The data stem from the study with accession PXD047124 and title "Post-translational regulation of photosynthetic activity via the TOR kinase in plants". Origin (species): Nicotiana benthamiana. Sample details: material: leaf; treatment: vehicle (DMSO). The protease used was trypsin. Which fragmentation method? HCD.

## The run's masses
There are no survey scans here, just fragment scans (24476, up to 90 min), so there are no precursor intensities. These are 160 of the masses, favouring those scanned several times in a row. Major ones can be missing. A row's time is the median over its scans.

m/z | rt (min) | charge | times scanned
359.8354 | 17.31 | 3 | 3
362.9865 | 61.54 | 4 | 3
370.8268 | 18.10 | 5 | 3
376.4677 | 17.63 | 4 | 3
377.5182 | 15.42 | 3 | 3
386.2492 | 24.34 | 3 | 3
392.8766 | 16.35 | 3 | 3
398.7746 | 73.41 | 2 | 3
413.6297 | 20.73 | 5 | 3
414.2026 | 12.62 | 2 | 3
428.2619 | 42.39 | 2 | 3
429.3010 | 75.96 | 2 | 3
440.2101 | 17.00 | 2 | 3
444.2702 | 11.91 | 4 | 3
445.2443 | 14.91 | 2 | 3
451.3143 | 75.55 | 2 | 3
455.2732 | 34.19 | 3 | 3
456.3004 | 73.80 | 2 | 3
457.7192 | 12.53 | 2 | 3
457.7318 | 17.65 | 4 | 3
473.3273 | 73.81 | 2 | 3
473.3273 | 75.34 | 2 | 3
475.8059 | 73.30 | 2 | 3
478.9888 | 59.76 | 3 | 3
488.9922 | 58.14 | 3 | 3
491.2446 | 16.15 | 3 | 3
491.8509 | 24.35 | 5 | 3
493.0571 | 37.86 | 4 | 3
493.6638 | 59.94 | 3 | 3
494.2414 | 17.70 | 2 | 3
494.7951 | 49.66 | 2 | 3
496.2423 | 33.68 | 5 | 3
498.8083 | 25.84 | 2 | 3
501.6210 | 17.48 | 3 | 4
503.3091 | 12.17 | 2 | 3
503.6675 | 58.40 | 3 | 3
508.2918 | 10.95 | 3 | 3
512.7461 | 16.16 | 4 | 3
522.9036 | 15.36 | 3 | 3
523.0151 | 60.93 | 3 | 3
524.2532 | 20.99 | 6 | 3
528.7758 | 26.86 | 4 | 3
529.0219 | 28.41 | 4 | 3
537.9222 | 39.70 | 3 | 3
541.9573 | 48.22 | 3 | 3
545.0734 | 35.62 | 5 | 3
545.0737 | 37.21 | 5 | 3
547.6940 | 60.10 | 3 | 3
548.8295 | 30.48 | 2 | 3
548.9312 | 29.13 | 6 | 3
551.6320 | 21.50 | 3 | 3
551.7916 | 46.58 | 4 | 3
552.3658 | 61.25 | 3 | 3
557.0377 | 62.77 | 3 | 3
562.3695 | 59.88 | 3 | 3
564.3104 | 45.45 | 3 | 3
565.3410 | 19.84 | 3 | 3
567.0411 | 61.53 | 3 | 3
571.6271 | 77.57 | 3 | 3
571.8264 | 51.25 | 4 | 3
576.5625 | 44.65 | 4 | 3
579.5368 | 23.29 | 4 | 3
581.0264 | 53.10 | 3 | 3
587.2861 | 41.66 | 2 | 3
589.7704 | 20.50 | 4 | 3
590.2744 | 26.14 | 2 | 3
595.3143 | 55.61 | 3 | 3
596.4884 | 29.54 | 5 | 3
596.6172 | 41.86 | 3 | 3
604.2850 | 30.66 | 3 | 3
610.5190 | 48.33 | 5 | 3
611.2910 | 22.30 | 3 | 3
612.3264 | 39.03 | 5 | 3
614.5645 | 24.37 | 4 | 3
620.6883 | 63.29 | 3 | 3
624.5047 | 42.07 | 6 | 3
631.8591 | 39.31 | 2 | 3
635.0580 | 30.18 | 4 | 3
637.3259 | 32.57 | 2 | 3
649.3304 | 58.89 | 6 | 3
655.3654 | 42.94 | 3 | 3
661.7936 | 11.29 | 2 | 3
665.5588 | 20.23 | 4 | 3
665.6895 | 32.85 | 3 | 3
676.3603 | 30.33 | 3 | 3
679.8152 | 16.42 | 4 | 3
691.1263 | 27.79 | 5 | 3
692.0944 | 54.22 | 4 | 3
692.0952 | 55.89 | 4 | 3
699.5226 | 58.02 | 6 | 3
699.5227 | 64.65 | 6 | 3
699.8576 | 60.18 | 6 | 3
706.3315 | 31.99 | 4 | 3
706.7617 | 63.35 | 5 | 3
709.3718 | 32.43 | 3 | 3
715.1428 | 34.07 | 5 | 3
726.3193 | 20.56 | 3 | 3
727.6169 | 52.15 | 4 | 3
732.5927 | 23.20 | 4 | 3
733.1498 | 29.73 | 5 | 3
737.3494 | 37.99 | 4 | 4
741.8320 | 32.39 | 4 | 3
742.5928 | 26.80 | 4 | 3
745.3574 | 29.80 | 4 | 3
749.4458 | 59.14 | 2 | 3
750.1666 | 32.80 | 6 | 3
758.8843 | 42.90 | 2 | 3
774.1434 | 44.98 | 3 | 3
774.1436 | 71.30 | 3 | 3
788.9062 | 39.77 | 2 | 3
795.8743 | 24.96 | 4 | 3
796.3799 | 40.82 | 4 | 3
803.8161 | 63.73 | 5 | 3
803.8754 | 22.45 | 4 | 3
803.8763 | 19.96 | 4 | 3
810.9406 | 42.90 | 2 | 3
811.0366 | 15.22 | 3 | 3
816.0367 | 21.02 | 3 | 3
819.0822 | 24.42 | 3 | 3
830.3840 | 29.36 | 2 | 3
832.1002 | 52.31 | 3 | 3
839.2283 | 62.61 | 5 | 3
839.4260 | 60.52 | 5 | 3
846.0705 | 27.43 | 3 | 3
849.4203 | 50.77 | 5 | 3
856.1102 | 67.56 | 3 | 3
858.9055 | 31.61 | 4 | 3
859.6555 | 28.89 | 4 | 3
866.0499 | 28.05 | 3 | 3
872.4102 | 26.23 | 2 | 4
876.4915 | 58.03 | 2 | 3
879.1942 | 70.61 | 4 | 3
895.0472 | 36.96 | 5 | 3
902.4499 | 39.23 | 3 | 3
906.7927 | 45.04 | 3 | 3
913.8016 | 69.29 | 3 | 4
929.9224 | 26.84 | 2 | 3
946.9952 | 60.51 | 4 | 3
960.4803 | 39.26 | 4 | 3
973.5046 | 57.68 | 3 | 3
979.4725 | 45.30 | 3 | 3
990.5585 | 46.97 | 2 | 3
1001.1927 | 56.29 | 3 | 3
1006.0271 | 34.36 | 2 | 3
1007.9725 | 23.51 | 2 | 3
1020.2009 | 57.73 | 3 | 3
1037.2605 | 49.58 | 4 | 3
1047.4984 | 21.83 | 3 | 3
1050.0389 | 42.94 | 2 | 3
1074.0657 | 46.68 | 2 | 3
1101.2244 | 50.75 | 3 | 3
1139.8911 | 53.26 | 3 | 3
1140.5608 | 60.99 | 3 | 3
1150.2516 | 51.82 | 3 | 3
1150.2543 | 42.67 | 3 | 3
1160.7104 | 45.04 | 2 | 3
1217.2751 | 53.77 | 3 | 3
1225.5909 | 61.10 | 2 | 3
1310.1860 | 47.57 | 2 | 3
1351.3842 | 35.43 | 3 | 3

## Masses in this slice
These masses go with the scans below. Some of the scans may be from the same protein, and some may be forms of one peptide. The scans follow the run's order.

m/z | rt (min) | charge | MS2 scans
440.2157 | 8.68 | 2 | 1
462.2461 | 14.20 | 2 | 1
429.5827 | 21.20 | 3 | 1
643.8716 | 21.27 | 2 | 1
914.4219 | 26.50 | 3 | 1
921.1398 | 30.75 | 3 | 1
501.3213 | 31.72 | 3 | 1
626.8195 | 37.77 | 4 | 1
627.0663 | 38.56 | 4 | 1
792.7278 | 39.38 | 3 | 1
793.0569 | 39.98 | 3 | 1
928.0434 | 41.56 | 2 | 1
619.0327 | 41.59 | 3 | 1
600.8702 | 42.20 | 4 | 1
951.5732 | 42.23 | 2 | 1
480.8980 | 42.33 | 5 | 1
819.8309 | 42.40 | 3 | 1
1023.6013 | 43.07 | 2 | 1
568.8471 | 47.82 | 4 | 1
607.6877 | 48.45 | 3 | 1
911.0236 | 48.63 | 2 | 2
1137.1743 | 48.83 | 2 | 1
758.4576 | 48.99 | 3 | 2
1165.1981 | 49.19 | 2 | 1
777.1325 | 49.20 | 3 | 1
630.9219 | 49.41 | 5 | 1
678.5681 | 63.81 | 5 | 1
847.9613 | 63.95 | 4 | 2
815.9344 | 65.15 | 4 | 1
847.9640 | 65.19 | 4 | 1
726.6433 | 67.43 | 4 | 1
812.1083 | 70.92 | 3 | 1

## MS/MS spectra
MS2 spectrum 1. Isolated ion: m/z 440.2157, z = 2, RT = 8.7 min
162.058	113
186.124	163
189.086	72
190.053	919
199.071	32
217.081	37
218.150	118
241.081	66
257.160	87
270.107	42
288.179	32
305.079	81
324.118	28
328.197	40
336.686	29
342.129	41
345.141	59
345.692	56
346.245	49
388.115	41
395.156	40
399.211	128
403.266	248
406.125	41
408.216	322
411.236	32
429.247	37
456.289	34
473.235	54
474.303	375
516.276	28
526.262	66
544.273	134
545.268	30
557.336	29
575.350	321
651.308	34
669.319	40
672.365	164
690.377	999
Fragment ions:
218.150	y_2
346.245	y_3
403.266	y_4
474.303	y_5
575.350	y_6
288.179	y_6^2
690.377	y_7
345.692	y_7^2
190.053	b_1
305.079	b_2
406.125	b_3
557.336	y_6-18
672.365	y_7-18
336.686	y_7-18^2
241.081	b_2-64
342.129	b_3-64
388.115	b_3-18
669.319	b_7-64
162.058	a_1
408.216	prec-64^2
186.124	int GK
189.086	int DT-28
199.071	int DT-18
217.081	int DT
257.160	int AGK
328.197	int AGKA
345.141	int DTAG
Call: [Acetyl]-M[Oxidation]DTAGKAK [99%]

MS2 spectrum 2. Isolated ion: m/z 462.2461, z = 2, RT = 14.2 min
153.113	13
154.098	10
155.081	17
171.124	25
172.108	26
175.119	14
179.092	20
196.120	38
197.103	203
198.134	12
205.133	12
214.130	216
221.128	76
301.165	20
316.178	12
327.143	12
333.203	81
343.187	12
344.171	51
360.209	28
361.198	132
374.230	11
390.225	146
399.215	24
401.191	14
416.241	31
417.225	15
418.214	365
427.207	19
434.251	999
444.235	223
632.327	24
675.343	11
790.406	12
Fragment ions: -
Call: unidentified

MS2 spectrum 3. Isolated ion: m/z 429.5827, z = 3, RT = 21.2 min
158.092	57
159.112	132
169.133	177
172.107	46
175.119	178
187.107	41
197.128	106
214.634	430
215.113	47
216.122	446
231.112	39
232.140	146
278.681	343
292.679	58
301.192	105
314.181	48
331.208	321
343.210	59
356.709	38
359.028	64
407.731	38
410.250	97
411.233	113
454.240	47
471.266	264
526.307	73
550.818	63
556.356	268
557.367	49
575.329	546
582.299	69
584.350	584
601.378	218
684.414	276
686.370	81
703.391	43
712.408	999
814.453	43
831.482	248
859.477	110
Fragment ions:
175.119	y_1
232.140	y_2
331.208	y_3
214.634	y_4^2
575.329	y_5
703.391	y_6
550.818	y_10^2
187.107	b_2
343.210	b_3
172.107	b_3^2
471.266	b_5
584.350	b_6
292.679	b_6^2
712.408	b_7
356.709	b_7^2
859.477	b_8
158.092	y_1-17
215.113	y_2-17
314.181	y_3-17
410.250	y_4-18
411.233	y_4-17
454.240	b_5-17
159.112	a_2
556.356	a_6
684.414	a_7
831.482	a_8
169.133	int PV-28
197.128	int PV
Call: SVRAGLQFPVGR [99%]

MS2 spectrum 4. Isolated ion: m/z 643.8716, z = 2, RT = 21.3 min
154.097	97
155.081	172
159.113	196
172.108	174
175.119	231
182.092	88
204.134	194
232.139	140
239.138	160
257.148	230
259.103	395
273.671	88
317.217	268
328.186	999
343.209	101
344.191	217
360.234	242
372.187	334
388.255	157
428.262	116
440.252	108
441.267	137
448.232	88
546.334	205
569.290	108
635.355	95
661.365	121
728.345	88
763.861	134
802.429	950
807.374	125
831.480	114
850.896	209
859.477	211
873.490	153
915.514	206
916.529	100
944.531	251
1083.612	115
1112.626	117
Same neutral mass as scan 3, in a different charge state and at about the same time. Shared peaks include that scan's b_3, b_8, y_1 and y_2.
Fragment ions:
175.119	y_1
232.139	y_2
428.262	y_4
873.490	y_8
944.531	y_9
343.209	b_3
859.477	b_8
1112.626	b_11
1083.612	y_10-17
159.113	a_2
831.480	a_8
635.355	prec-17^2
Call: SVRAGLQFPVGR [90%]

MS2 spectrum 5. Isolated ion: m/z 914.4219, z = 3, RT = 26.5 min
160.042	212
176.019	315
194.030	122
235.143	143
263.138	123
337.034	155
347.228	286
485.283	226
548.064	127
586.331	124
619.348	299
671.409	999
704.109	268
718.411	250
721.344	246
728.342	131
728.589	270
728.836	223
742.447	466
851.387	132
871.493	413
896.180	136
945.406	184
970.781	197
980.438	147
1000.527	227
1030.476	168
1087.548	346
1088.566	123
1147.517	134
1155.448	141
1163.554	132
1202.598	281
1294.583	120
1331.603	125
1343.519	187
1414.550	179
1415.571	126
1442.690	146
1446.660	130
Fragment ions:
347.228	y_3
671.409	y_6
742.447	y_7
871.493	y_8
1000.527	y_9
1087.548	y_10
1202.598	y_11
1446.660	y_13
263.138	b_2
619.348	b_5
718.411	b_6
1163.554	b_10
1294.583	b_11
235.143	a_2
Call: VYDKIVNDDTMDEDSEEAPQVTVK at M+1 [99%]

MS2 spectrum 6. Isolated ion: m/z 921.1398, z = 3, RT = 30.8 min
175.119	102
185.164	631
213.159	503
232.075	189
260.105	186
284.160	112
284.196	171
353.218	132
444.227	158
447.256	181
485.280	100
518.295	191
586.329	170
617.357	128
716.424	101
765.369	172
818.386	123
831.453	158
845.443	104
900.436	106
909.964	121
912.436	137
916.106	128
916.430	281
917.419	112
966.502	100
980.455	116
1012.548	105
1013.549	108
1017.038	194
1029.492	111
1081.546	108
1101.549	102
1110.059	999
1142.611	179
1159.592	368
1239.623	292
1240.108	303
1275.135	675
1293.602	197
Fragment ions:
447.256	y_4
518.295	y_5
617.357	y_6
716.424	y_7
831.453	y_8
845.443	y_16^2
909.964	y_17^2
966.502	y_18^2
1017.038	y_19^2
1081.546	y_20^2
1110.059	y_21^2
1159.592	y_22^2
1239.623	y_23^2
1275.135	y_24^2
213.159	b_2
284.196	b_3
444.227	b_4
1101.549	y_21-17^2
900.436	b_17-18^2
185.164	a_2
232.075	int AC[Carbamidomethyl]
260.105	int C[Carbamidomethyl]V
Call: VIAC[Carbamidomethyl]VGETLEQRESGSTIDVVAAQTK [99%]

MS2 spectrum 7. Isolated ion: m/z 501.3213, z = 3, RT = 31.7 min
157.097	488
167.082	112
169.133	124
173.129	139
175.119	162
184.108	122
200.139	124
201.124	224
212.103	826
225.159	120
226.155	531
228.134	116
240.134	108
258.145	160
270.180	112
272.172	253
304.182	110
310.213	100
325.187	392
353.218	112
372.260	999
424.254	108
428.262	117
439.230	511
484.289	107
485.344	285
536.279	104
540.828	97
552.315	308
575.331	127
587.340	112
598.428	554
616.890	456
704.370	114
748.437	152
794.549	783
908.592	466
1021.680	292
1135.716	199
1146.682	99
Fragment ions:
372.260	y_3
485.344	y_4
598.428	y_5
794.549	y_7
908.592	y_8
1021.680	y_9
1135.716	y_10
616.890	y_11^2
157.097	b_2
270.180	b_3
184.108	int PN-28
200.139	int NI-28
212.103	int PN
226.155	int PK
228.134	int NI
310.213	int VLP
325.187	int LPN
424.254	int VLPN
439.230	int PNIN
536.279	int PNINP
Call: GVLPNINPVLLPKK [99%]

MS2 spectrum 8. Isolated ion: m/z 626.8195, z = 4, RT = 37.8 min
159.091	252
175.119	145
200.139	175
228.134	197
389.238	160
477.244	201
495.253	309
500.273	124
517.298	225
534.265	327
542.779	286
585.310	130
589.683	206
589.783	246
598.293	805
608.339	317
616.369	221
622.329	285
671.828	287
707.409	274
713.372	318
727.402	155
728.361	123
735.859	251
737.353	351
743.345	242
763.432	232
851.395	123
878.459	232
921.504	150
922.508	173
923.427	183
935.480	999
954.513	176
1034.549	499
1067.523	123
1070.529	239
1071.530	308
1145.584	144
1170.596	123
Fragment ions:
389.238	y_3
517.298	y_4
616.369	y_5
763.432	y_6
878.459	y_7
935.480	y_8
1034.549	y_9
743.345	b_6
477.244	b_8^2
1067.523	b_9
534.265	b_9^2
598.293	b_10^2
671.828	b_11^2
735.859	b_12^2
500.273	y_4-17
1145.584	y_10-17
589.783	b_10-17^2
200.139	int LN-28
228.134	int LN
Call: KYQAHDPLNQFQVGDFVQLEK [99%]

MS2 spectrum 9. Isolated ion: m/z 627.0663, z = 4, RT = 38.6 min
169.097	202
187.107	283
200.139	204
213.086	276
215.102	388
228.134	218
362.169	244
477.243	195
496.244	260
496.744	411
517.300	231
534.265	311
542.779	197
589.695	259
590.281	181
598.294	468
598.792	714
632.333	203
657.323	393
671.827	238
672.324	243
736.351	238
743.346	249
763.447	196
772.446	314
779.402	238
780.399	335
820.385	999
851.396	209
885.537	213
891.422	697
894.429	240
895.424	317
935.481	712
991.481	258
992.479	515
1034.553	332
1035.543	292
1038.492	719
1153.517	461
Fragment ions:
517.300	y_4
763.447	y_6
935.481	y_8
1034.553	y_9
743.346	b_6
477.243	b_8^2
534.265	b_9^2
598.792	b_10^2
672.324	b_11^2
736.351	b_12^2
590.281	b_10-17^2
362.169	int DFV
Call: KYQAHDPLNQ[Deamidated]FQVGDFVQLEK [45%]; or KYQAHDPLNQFQ[Deamidated]VGDFVQLEK [35%]
Same sequence; the site is what is uncertain.

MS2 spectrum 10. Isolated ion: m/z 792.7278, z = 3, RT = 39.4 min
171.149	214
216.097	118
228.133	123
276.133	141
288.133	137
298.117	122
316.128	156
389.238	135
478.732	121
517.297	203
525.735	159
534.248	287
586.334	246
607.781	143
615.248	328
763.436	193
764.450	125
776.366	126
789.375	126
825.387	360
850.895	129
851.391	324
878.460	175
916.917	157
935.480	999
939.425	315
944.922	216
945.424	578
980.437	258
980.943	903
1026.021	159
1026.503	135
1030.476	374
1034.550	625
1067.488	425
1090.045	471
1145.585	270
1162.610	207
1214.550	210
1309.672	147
Against scan 8, the neutral mass is about 128.09 Da lighter. The peaks in common include that scan's y_3, y_4, y_6, y_7, y_8 and y_9. Shifted by that mass, divided by the ion's charge: that scan's b_6 to 615.248 (b_5 here), b_9 to 939.425 (b_8 here), b_10^2 to 534.248 (b_9^2 here), b_11^2 to 607.781 (b_10^2 here).
Fragment ions:
389.238	y_3
517.297	y_4
763.436	y_6
878.460	y_7
935.480	y_8
1034.550	y_9
1162.610	y_10
1309.672	y_11
615.248	b_5
825.387	b_7
939.425	b_8
1067.488	b_9
534.248	b_9^2
1214.550	b_10
607.781	b_10^2
1145.585	y_10-17
525.735	b_9-17^2
228.133	int LN
276.133	int QF
Call: YQAHDPLNQFQVGDFVQLEK [99%]

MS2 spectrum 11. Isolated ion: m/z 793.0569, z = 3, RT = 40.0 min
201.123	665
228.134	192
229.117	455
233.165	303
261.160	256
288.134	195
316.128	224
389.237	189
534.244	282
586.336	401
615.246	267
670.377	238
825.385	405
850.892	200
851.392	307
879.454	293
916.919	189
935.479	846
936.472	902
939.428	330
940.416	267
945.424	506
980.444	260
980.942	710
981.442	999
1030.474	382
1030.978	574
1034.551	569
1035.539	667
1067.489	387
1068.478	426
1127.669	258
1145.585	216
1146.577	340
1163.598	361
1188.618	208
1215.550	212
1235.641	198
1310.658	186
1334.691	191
Against scan 10, the neutral mass is about 0.99 Da heavier. Shared peaks include scan 10's b_5, b_7, b_8, b_9, b_9^2 and y_3. Moved by the same mass: scan 10's y_7 to 879.454, y_8 to 936.472, y_9 to 1035.539, y_10 to 1163.598, y_11 to 1310.658.
Fragment ions:
389.237	y_3
879.454	y_7
936.472	y_8
1035.539	y_9
1163.598	y_10
1310.658	y_11
615.246	b_5
825.385	b_7
939.428	b_8
1067.489	b_9
534.244	b_9^2
1145.585	y_10-18
1146.577	y_10-17
Call: YQAHDPLNQFQVGDFVQ[Deamidated]LEK [50%]; or YQAHDPLNQFQ[Deamidated]VGDFVQLEK [30%]
Same sequence; the site is what is uncertain.

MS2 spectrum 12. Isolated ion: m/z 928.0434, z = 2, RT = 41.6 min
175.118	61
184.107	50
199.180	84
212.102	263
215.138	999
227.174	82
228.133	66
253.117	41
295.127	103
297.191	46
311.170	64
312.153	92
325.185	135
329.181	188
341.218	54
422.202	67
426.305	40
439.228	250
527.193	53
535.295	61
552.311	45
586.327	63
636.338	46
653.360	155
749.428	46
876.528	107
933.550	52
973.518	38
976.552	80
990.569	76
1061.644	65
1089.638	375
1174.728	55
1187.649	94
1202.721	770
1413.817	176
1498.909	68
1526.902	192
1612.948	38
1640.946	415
Fragment ions:
215.138	y_2
329.181	y_3
653.360	y_6
1187.649	y_12
227.174	b_2
876.528	b_9
933.550	b_10
990.569	b_11
1089.638	b_12
1202.721	b_13
1413.817	b_15
1526.902	b_16
1640.946	b_17
311.170	y_3-18
312.153	y_3-17
636.338	y_6-17
199.180	a_2
1061.644	a_12
1174.728	a_13
1498.909	a_16
1612.948	a_17
184.107	int PN-28
212.102	int PN
228.133	int NI
325.185	int LPN
341.218	int LAGV
439.228	int PNIN
Call: LLAGVTIAHGGVLPNINPV [99%]

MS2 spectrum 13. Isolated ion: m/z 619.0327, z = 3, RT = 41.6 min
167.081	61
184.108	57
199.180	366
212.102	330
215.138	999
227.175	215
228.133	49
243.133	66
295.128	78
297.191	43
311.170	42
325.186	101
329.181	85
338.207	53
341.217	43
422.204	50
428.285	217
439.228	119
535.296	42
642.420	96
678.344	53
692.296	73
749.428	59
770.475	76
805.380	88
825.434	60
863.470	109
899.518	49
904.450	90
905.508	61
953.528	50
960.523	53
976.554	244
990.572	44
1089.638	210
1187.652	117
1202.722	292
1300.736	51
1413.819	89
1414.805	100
The same neutral mass as scan 12, at another charge and at about the same time. Shared peaks include scan 12's b_2, b_11, b_12, b_13, b_15, y_2, y_3 and y_12.
Fragment ions:
215.138	y_2
329.181	y_3
1187.652	y_12
1300.736	y_13
227.175	b_2
990.572	b_11
1089.638	b_12
1202.722	b_13
1413.819	b_15
311.170	y_3-18
905.508	y_9-17
199.180	a_2
184.108	int PN-28
212.102	int PN
228.133	int NI
325.186	int LPN
341.217	int LAGV
439.228	int PNIN
Call: LLAGVTIAHGGVLPNINPV [99%]

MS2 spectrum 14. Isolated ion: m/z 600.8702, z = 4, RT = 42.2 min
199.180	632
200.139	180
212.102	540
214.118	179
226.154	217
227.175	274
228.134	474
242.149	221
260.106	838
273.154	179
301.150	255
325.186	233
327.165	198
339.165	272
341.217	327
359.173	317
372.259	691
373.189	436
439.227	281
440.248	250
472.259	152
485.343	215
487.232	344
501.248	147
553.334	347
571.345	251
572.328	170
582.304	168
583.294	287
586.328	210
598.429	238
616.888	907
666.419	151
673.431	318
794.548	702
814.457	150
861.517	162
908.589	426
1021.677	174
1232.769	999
Compared with scan 7, the neutral mass is about 898.51 Da heavier. Shared peaks include scan 7's y_3, y_4, y_5, y_7, y_8, y_9 and y_11^2.
Fragment ions:
372.259	y_3
485.343	y_4
598.429	y_5
794.548	y_7
908.589	y_8
1021.677	y_9
1232.769	y_11
616.888	y_11^2
673.431	y_12^2
227.175	b_2
571.345	b_6
553.334	b_6-18
666.419	b_7-18
199.180	a_2
200.139	int NI-28
212.102	int PN
214.118	int GGV
226.154	int PK
228.134	int NI
301.150	int SGGV
325.186	int LPN
439.227	int PNIN
Call: LLSGVTIASGGVLPNINPVLLPKK [90%]

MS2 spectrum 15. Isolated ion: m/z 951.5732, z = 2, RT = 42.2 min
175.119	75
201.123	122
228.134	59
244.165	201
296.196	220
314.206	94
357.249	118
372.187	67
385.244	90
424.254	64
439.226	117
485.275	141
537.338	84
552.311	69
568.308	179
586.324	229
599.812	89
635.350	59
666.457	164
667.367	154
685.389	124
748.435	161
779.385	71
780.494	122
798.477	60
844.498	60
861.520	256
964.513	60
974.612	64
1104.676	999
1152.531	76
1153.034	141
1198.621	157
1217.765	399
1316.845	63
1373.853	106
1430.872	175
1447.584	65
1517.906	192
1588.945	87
Fragment ions:
244.165	y_2
357.249	y_3
666.457	y_6
780.494	y_7
1104.676	y_10
1217.765	y_11
1316.845	y_12
1373.853	y_13
1430.872	y_14
1517.906	y_15
1588.945	y_16
201.123	b_2
314.206	b_3
385.244	b_4
586.324	b_7
685.389	b_8
798.477	b_9
296.196	b_3-18
568.308	b_7-18
228.134	int NI
424.254	int VLPN
635.350	int PNINPV
Call: VTIASGGVLPNINPVLLPK [99%]

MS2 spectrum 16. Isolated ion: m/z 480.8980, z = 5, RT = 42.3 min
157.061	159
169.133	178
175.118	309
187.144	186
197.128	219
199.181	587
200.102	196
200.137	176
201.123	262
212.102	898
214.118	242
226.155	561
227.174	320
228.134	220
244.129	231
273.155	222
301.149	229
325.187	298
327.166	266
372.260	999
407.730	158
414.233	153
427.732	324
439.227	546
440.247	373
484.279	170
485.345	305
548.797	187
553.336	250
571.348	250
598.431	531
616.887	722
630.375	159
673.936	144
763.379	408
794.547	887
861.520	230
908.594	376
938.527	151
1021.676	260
The same neutral mass as scan 14, in a different charge state and at about the same time. The peaks in common include scan 14's b_6, y_3, y_4, y_5, y_7, y_8, y_9 and y_11^2.
Fragment ions:
372.260	y_3
485.345	y_4
598.431	y_5
794.547	y_7
908.594	y_8
1021.676	y_9
616.887	y_11^2
227.174	b_2
571.348	b_6
553.336	b_6-18
938.527	b_11-18
199.181	a_2
169.133	int PV-28
197.128	int PV
200.137	int NI-28
201.123	int LS
212.102	int PN
214.118	int GGV
226.155	int PK
228.134	int NI
244.129	int SGV
301.149	int SGGV
325.187	int LPN
439.227	int PNIN
Call: LLSGVTIASGGVLPNINPVLLPKK [90%]

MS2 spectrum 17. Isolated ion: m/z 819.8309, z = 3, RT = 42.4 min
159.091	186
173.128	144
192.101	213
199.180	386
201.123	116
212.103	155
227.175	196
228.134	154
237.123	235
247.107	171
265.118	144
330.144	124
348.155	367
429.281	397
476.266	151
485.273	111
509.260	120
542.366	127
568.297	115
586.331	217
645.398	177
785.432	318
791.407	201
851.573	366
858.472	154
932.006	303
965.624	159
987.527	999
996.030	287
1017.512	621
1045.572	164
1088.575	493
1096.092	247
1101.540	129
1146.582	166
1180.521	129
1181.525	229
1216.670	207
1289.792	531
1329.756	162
Fragment ions:
429.281	y_3
542.366	y_4
851.573	y_7
1289.792	y_11
645.398	y_11^2
227.175	b_2
199.180	a_2
Call: LLSGVTIASGGVLPNINPVLLPK[Carbamidomethyl]K [35%]

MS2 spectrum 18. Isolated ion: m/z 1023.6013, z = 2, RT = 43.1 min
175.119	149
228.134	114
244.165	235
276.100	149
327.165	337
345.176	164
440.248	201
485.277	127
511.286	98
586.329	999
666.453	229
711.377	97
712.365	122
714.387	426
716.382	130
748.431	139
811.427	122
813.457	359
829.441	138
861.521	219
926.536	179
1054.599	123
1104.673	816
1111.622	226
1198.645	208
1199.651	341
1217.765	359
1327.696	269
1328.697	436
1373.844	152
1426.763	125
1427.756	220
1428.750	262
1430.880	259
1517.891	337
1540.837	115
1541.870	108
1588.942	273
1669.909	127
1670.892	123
Compared with scan 15, this peptide measures about 144.06 Da heavier. Shared peaks include that scan's y_2, y_6, y_10, y_11, y_13, y_14, y_15 and y_16. Moved by the same mass: that scan's b_2 to 345.176 (b_4 here), b_8 to 829.441 (b_10 here).
Fragment ions:
244.165	y_2
666.453	y_6
1104.673	y_10
1217.765	y_11
1373.844	y_13
1430.880	y_14
1517.891	y_15
1588.942	y_16
345.176	b_4
829.441	b_10
327.165	b_4-18
440.248	b_5-18
511.286	b_6-18
712.365	b_9-18
811.427	b_10-18
Call: SGVTIASGGVLPNINPVLLPK [90%]

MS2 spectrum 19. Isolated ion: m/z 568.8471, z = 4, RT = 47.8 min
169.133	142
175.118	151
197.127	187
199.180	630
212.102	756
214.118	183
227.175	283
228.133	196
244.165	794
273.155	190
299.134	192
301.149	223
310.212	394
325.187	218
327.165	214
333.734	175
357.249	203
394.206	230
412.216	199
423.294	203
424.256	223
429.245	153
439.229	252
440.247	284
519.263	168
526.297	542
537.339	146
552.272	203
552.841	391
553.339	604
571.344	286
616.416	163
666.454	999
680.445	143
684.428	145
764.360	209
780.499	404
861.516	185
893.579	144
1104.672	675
Relative to scan 14, the neutral mass is about 128.09 Da lighter. Recurring here: that scan's b_2 and b_6. Shifted by that mass: that scan's y_3 to 244.165 (y_2 here), y_4 to 357.249 (y_3 here), y_7 to 666.454 (y_6 here), y_8 to 780.499 (y_7 here), y_9 to 893.579 (y_8 here).
Fragment ions:
244.165	y_2
357.249	y_3
666.454	y_6
333.734	y_6^2
780.499	y_7
893.579	y_8
1104.672	y_10
552.841	y_10^2
227.175	b_2
571.344	b_6
684.428	b_7
553.339	b_6-18
199.180	a_2
169.133	int PV-28
197.127	int PV
212.102	int PN
214.118	int GGV
228.133	int NI
301.149	int SGGV
310.212	int VLP
325.187	int LPN
423.294	int PVLL
424.256	int VLPN
439.229	int PNIN
Call: LLSGVTIASGGVLPNINPVLLPK [90%]

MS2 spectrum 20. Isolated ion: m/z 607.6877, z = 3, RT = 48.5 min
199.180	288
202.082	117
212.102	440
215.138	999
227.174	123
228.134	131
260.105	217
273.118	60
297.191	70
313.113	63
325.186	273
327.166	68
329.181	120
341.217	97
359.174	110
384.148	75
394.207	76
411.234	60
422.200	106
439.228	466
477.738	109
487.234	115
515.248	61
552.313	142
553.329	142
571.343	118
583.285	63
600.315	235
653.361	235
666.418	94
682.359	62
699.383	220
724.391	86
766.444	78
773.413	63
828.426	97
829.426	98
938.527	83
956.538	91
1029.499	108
Against scan 19, the neutral mass is about 451.32 Da lighter. Shared peaks include scan 19's b_2 and b_6. Shifted by that mass: scan 19's y_6 to 215.138 (y_2 here), y_7 to 329.181 (y_3 here), y_10 to 653.361 (y_6 here).
Fragment ions:
215.138	y_2
329.181	y_3
653.361	y_6
766.444	y_7
227.174	b_2
571.343	b_6
956.538	b_11
553.329	b_6-18
666.418	b_7-18
938.527	b_11-18
199.180	a_2
202.082	int SGG
273.118	int ASGG
325.186	int LPN
439.228	int PNIN
Call: LLSGVTIASGGVLPNINPV [90%]

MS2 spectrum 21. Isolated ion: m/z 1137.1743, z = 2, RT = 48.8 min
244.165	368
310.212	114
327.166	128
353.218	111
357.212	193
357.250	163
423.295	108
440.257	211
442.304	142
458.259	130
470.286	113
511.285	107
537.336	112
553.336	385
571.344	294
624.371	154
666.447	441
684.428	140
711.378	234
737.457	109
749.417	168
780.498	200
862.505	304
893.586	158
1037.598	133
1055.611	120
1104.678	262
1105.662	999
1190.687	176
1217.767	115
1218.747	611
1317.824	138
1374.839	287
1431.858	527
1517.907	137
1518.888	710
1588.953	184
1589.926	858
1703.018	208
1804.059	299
Relative to scan 19, the neutral mass is about 0.97 Da heavier. Recurring here: scan 19's b_6, b_7, y_2, y_3, y_7 and y_8. Shifted by that mass: that scan's y_10 to 1105.662.
Fragment ions:
244.165	y_2
357.250	y_3
780.498	y_7
893.586	y_8
1105.662	y_10
1218.747	y_11
1317.824	y_12
1374.839	y_13
1431.858	y_14
1518.888	y_15
1589.926	y_16
1703.018	y_17
1804.059	y_18
571.344	b_6
684.428	b_7
1055.611	b_12
353.218	b_4-18
553.336	b_6-18
737.457	b_8-18
1037.598	b_12-18
310.212	int VLP
357.212	int LSGV
423.295	int PVLL
Call: LLSGVTIASGGVLPN[Deamidated]INPVLLPK [98%]

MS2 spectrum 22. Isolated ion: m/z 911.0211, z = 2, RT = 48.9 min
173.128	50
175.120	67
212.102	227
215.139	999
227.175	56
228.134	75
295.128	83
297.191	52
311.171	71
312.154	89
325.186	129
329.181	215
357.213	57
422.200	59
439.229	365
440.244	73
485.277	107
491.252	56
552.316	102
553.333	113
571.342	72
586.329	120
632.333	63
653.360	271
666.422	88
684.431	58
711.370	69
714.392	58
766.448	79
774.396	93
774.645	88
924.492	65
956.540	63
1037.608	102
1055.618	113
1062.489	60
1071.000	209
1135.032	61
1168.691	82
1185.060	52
The same neutral mass as scan 20, at another charge and at about the same time. Recurring here: scan 20's b_2, b_6, b_11, y_2, y_3, y_6 and y_7.
Fragment ions:
215.139	y_2
329.181	y_3
653.360	y_6
766.448	y_7
227.175	b_2
571.342	b_6
684.431	b_7
956.540	b_11
1168.691	b_13
311.171	y_3-18
312.154	y_3-17
553.333	b_6-18
666.422	b_7-18
212.102	int PN
228.134	int NI
325.186	int LPN
357.213	int LSGV
439.229	int PNIN
Call: LLSGVTIASGGVLPNINPV [90%]

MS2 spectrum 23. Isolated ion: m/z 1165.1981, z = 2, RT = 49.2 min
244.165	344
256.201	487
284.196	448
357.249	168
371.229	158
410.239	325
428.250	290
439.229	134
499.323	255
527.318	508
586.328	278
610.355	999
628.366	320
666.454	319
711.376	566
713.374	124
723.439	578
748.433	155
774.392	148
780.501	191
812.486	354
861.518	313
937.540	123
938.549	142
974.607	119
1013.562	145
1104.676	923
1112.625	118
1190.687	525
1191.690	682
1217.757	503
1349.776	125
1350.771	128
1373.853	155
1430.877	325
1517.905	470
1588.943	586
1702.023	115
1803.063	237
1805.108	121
Against scan 19, the neutral mass is about 57.02 Da heavier. Recurring here: that scan's y_2, y_3, y_6, y_7 and y_10. Shifted by that mass: scan 19's b_2 to 284.196, b_6 to 628.366.
Fragment ions:
244.165	y_2
357.249	y_3
666.454	y_6
780.501	y_7
1104.676	y_10
1217.757	y_11
1373.853	y_13
1430.877	y_14
1517.905	y_15
1588.943	y_16
1702.023	y_17
1803.063	y_18
284.196	b_2
371.229	b_3
428.250	b_4
527.318	b_5
628.366	b_6
812.486	b_8
1013.562	b_11
1112.625	b_12
410.239	b_4-18
610.355	b_6-18
723.439	b_7-18
256.201	a_2
499.323	a_5
439.229	int PNIN
Call: [Carbamidomethyl]-LLSGVTIASGGVLPNINPVLLPK [75%]

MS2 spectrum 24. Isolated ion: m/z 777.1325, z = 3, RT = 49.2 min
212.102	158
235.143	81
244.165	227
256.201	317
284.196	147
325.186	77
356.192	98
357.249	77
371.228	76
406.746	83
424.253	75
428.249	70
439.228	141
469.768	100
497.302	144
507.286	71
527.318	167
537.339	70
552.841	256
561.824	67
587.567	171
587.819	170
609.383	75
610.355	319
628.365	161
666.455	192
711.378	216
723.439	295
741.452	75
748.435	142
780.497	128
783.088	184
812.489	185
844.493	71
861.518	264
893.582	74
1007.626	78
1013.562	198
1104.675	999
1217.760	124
Compared with scan 19, the neutral mass is about 57.02 Da heavier. Recurring here: scan 19's y_2, y_3, y_6, y_7, y_8, y_10 and y_10^2. Moved by the same mass: that scan's b_2 to 284.196, b_6 to 628.365, b_7 to 741.452.
Fragment ions:
244.165	y_2
357.249	y_3
666.455	y_6
780.497	y_7
893.582	y_8
1007.626	y_9
1104.675	y_10
552.841	y_10^2
1217.760	y_11
609.383	y_11^2
284.196	b_2
371.228	b_3
428.249	b_4
527.318	b_5
628.365	b_6
741.452	b_7
812.489	b_8
1013.562	b_11
610.355	b_6-18
723.439	b_7-18
256.201	a_2
212.102	int PN
325.186	int LPN
424.253	int VLPN
439.228	int PNIN
Call: [Carbamidomethyl]-LLSGVTIASGGVLPNINPVLLPK [75%]

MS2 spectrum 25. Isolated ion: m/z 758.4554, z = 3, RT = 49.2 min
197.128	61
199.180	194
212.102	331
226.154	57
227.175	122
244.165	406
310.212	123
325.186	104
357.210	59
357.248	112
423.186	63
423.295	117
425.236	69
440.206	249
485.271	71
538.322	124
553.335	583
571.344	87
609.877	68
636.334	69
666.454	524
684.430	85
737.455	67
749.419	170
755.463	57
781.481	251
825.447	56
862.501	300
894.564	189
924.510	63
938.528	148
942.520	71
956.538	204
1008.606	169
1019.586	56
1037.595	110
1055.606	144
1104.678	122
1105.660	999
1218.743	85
Same neutral mass as scan 21, in a different charge state and at about the same time. A modification may sit on another residue here, which would move the fragments between the two sites. Recurring here: scan 21's b_6, b_7, b_12, y_2, y_3, y_10 and y_11.
Fragment ions:
244.165	y_2
357.248	y_3
666.454	y_6
781.481	y_7
894.564	y_8
1008.606	y_9
1105.660	y_10
553.335	y_10^2
1218.743	y_11
609.877	y_11^2
227.175	b_2
571.344	b_6
684.430	b_7
755.463	b_8
956.538	b_11
1055.606	b_12
226.154	y_2-18
737.455	b_8-18
938.528	b_11-18
1037.595	b_12-18
199.180	a_2
197.128	int PV
212.102	int PN
310.212	int VLP
325.186	int LPN
357.210	int LSGV
423.295	int PVLL
425.236	int IN[Deamidated]PV
636.334	int PNIN[Deamidated]PV
Call: LLSGVTIASGGVLPNIN[Deamidated]PVLLPK [99%]

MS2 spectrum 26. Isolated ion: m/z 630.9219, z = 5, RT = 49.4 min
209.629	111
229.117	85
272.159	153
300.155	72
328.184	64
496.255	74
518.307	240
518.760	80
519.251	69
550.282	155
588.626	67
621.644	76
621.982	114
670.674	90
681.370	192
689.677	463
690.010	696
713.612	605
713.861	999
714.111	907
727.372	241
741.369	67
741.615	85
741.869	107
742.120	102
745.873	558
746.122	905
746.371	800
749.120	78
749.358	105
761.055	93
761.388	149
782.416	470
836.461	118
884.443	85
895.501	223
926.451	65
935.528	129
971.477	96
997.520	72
Fragment ions: -
Call: no peptide assigned

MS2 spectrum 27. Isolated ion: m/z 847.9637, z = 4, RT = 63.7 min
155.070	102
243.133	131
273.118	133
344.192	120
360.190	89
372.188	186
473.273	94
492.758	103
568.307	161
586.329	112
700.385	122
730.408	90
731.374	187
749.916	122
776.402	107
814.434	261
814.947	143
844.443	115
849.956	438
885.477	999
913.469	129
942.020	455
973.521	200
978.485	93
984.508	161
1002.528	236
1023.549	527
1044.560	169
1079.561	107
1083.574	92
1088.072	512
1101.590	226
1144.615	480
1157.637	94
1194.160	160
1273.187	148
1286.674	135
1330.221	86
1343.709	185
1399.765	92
Fragment ions:
973.521	y_9
1044.560	y_10
1157.637	y_11
1286.674	y_12
1399.765	y_13
700.385	y_13^2
749.916	y_14^2
814.434	y_15^2
849.956	y_16^2
885.477	y_17^2
942.020	y_18^2
1023.549	y_19^2
1088.072	y_20^2
1144.615	y_21^2
1194.160	y_22^2
1273.187	y_24^2
372.188	b_5
568.307	b_7
731.374	b_8
844.443	b_9
1002.528	b_11
1101.590	b_12
1343.709	b_14
1079.561	y_20-17^2
913.469	b_10-18
984.508	b_11-18
1083.574	b_12-18
344.192	a_5
243.133	int LE
273.118	int GSGA
360.190	int PVY
473.273	int PVYL
Call: VGSGAPVYLSAVLEYLAAEVLELAGNAARDNKK [90%]

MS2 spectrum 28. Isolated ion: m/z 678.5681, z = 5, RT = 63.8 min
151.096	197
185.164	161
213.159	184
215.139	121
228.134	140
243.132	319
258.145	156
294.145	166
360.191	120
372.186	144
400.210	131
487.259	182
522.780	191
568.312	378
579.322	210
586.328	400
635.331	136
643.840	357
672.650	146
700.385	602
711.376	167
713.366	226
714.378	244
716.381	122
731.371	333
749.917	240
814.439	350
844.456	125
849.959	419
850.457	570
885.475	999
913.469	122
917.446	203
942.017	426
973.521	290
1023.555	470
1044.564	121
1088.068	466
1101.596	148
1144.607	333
Same neutral mass as scan 27, in a different charge state and at about the same time. The peaks in common include scan 27's y_14^2, y_15^2, y_16^2, y_17^2, y_18^2, y_19^2, y_20^2 and y_21^2.
Fragment ions:
973.521	y_9
487.259	y_9^2
1044.564	y_10
522.780	y_10^2
579.322	y_11^2
643.840	y_12^2
700.385	y_13^2
749.917	y_14^2
814.439	y_15^2
849.959	y_16^2
885.475	y_17^2
942.017	y_18^2
1023.555	y_19^2
1088.068	y_20^2
1144.607	y_21^2
372.186	b_5
568.312	b_7
731.371	b_8
844.456	b_9
1101.596	b_12
714.378	y_6-17
635.331	y_12-17^2
713.366	b_8-18
913.469	b_10-18
185.164	int VL-28
213.159	int VL
215.139	int LE-28
243.132	int LE
258.145	int SAV
360.191	int PVY
850.457	y_16^2 M+1
Call: VGSGAPVYLSAVLEYLAAEVLELAGNAARDNKK [99%]

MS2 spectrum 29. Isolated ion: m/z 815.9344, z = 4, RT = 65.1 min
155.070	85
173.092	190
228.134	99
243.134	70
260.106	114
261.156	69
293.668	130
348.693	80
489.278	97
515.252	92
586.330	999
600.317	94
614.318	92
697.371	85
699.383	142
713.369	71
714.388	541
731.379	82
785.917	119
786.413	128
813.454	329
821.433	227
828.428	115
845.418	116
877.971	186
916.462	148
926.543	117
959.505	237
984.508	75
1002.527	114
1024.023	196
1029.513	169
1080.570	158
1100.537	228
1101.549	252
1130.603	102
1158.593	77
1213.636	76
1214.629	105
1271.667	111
Relative to scan 28, this peptide measures about 128.10 Da lighter. The peaks in common include that scan's b_8. Shifted by that mass, divided by the ion's charge: scan 28's y_9 to 845.418 (y_8 here), y_10 to 916.462 (y_9 here), y_16^2 to 785.917 (y_15^2 here), y_17^2 to 821.433 (y_16^2 here), y_18^2 to 877.971 (y_17^2 here).
Fragment ions:
261.156	y_2
845.418	y_8
916.462	y_9
1158.593	y_11
1271.667	y_12
785.917	y_15^2
821.433	y_16^2
877.971	y_17^2
959.505	y_18^2
1024.023	y_19^2
1080.570	y_20^2
731.379	b_8
1002.527	b_11
515.252	y_4-17
713.369	b_8-18
984.508	b_11-18
786.413	y_15^2 M+1
Call: VGSGAPVYLSAVLEYLAAEVLELAGNAARDNK [90%]

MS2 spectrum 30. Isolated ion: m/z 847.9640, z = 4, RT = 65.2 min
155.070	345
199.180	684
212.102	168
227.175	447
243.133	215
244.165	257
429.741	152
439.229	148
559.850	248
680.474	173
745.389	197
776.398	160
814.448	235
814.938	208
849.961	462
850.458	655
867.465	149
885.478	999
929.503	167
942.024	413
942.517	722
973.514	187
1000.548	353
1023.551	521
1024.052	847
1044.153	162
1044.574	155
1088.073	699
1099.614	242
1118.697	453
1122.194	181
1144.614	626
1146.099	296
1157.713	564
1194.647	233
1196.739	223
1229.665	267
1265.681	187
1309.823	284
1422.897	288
The same precursor as scan 27, but 2 min later. Recurring here: that scan's y_9, y_15^2, y_16^2, y_17^2, y_18^2, y_19^2, y_20^2 and y_21^2.
Fragment ions:
973.514	y_9
814.448	y_15^2
849.961	y_16^2
885.478	y_17^2
942.024	y_18^2
1023.551	y_19^2
1088.073	y_20^2
1144.614	y_21^2
1229.665	y_23^2
850.458	y_16^2 M+1
1024.052	y_19^2 M+1
Call: VGSGAPVYLSAVLEYLAAEVLELAGNAARDNKK [90%]

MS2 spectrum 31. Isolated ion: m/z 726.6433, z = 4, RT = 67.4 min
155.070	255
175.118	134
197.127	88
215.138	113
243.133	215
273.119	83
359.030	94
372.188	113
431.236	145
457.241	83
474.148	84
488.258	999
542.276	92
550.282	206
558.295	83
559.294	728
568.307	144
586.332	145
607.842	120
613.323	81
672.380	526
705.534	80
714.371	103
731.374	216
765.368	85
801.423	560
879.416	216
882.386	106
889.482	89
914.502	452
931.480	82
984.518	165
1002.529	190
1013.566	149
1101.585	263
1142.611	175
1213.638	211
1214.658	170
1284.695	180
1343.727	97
Against scan 29, the neutral mass is about 357.16 Da lighter. Recurring here: scan 29's b_8 and b_11. Moved by the same mass: scan 29's y_8 to 488.258 (y_5 here), y_9 to 559.294 (y_6 here), y_11 to 801.423 (y_8 here), y_12 to 914.502 (y_9 here).
Fragment ions:
175.118	y_1
431.236	y_4
488.258	y_5
559.294	y_6
672.380	y_7
801.423	y_8
914.502	y_9
1013.566	y_10
1142.611	y_11
1213.638	y_12
1284.695	y_13
372.188	b_5
568.307	b_7
731.374	b_8
931.480	b_10
1002.529	b_11
1101.585	b_12
1214.658	b_13
1343.727	b_14
542.276	y_6-17
984.518	b_11-18
197.127	int PV
215.138	int LE-28
243.133	int LE
273.119	int GSGA
Call: VGSGAPVYLSAVLEYLAAEVLELAGNAAR [99%]

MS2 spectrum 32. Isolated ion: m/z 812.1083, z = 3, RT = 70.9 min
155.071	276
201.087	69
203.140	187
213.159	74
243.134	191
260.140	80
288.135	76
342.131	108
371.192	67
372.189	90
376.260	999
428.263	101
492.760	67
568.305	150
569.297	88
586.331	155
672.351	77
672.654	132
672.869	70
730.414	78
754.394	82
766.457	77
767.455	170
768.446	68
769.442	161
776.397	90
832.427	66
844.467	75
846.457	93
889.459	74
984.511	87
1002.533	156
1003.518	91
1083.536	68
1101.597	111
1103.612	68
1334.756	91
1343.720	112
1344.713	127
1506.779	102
Compared with scan 31, this peptide measures about 469.24 Da lighter. Shared peaks include that scan's b_5, b_7, b_11, b_12 and b_14. Shifted by that mass: that scan's y_7 to 203.140 (y_2 here).
Fragment ions:
203.140	y_2
372.189	b_5
568.305	b_7
844.467	b_9
1002.533	b_11
1101.597	b_12
1343.720	b_14
1506.779	b_15
984.511	b_11-18
371.192	int AAEV
1344.713	b_14 M+1
Call: VGSGAPVYLSAVLEYLAAEVLELA [90%]

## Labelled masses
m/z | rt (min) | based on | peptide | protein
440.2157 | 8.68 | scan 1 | [Acetyl]-M[Oxidation]DTAGKAK | Histone H2A (A0A1U7VWI1)
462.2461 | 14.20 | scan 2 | no label | -
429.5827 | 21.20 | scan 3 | SVRAGLQFPVGR | a variant or close relative of Histone H2A (A0A1U7VWI1)
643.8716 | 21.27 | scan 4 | SVRAGLQFPVGR | a variant or close relative of Histone H2A (A0A1U7VWI1)
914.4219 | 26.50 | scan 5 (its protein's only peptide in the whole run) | VYDKIVNDDTMDEDSEEAPQVTVK at M+1 | KH domain-containing protein At4g18375 (A0A1U7V720) (rests on one peptide)
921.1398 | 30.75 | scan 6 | VIAC[Carbamidomethyl]VGETLEQRESGSTIDVVAAQTK | Triosephosphate isomerase, cytosolic (A0A1U7XMH5)
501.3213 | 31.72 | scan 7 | GVLPNINPVLLPKK | a variant or close relative of Histone H2A (A0A1U7VWI1)
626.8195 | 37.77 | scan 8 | KYQAHDPLNQFQVGDFVQLEK | Small ribosomal subunit protein uS17c (A0A1S4C661)
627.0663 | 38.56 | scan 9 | KYQAHDPLNQ[Deamidated]FQVGDFVQLEK (only a guess) | Small ribosomal subunit protein uS17c (A0A1S4C661), if the peptide is right
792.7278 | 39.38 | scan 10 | YQAHDPLNQFQVGDFVQLEK | Small ribosomal subunit protein uS17c (A0A1S4C661)
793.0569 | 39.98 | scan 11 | YQAHDPLNQFQVGDFVQ[Deamidated]LEK (uncertain) | Small ribosomal subunit protein uS17c (A0A1S4C661), if the peptide is right
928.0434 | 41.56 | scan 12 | LLAGVTIAHGGVLPNINPV | a variant or close relative of Histone H2A (A0A1U7VWI1)
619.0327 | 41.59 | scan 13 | LLAGVTIAHGGVLPNINPV | a variant or close relative of Histone H2A (A0A1U7VWI1)
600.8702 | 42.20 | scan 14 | LLSGVTIASGGVLPNINPVLLPKK | a variant or close relative of Histone H2A (A0A1U7VWI1)
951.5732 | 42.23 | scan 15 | VTIASGGVLPNINPVLLPK | a variant or close relative of Histone H2A (A0A1U7VWI1)
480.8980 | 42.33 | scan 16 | LLSGVTIASGGVLPNINPVLLPKK | a variant or close relative of Histone H2A (A0A1U7VWI1)
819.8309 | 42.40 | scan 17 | LLSGVTIASGGVLPNINPVLLPK[Carbamidomethyl]K (only a guess) | a variant or close relative of Histone H2A (A0A1U7VWI1), if the peptide is right
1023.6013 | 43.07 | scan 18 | SGVTIASGGVLPNINPVLLPK | a variant or close relative of Histone H2A (A0A1U7VWI1)
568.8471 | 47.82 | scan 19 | LLSGVTIASGGVLPNINPVLLPK | a variant or close relative of Histone H2A (A0A1U7VWI1)
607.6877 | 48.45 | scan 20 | LLSGVTIASGGVLPNINPV | a variant or close relative of Histone H2A (A0A1U7VWI1)
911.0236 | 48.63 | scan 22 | LLSGVTIASGGVLPNINPV | a variant or close relative of Histone H2A (A0A1U7VWI1)
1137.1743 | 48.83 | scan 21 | LLSGVTIASGGVLPN[Deamidated]INPVLLPK | a variant or close relative of Histone H2A (A0A1U7VWI1)
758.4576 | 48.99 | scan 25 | LLSGVTIASGGVLPNIN[Deamidated]PVLLPK | a variant or close relative of Histone H2A (A0A1U7VWI1)
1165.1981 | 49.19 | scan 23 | [Carbamidomethyl]-LLSGVTIASGGVLPNINPVLLPK (uncertain) | a variant or close relative of Histone H2A (A0A1U7VWI1), if the peptide is right
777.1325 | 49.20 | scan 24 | [Carbamidomethyl]-LLSGVTIASGGVLPNINPVLLPK (uncertain) | a variant or close relative of Histone H2A (A0A1U7VWI1), if the peptide is right
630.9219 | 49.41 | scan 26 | no label | -
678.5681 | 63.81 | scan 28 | VGSGAPVYLSAVLEYLAAEVLELAGNAARDNKK | a variant or close relative of Histone H2A (A0A1U7VWI1)
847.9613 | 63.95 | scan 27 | VGSGAPVYLSAVLEYLAAEVLELAGNAARDNKK | a variant or close relative of Histone H2A (A0A1U7VWI1)
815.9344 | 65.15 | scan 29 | VGSGAPVYLSAVLEYLAAEVLELAGNAARDNK | a variant or close relative of Histone H2A (A0A1U7VWI1)
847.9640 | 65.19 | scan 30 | VGSGAPVYLSAVLEYLAAEVLELAGNAARDNKK | a variant or close relative of Histone H2A (A0A1U7VWI1)
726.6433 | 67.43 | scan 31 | VGSGAPVYLSAVLEYLAAEVLELAGNAAR | a variant or close relative of Histone H2A (A0A1U7VWI1)
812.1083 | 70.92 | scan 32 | VGSGAPVYLSAVLEYLAAEVLELA | a variant or close relative of Histone H2A (A0A1U7VWI1)

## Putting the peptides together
- Scans 1, 3, 4, 7, 12, 13, 14, 15, 16, 18, 19, 20, 21, 22, 25, 27, 28, 29, 30, 31 and 32: 13 peptides of Histone H2A (LOC104218071, A0A1U7VWI1, Nicotiana sylvestris) or of its close relatives. Scans 17, 23 and 24 may belong here too.
- Scans 8 and 10: 2 peptides of Small ribosomal subunit protein uS17c (LOC107815349, A0A1S4C661, Nicotiana tabacum). These scans cover residues 96-116 of its 158 residues. Scans 9 and 11 may belong here too.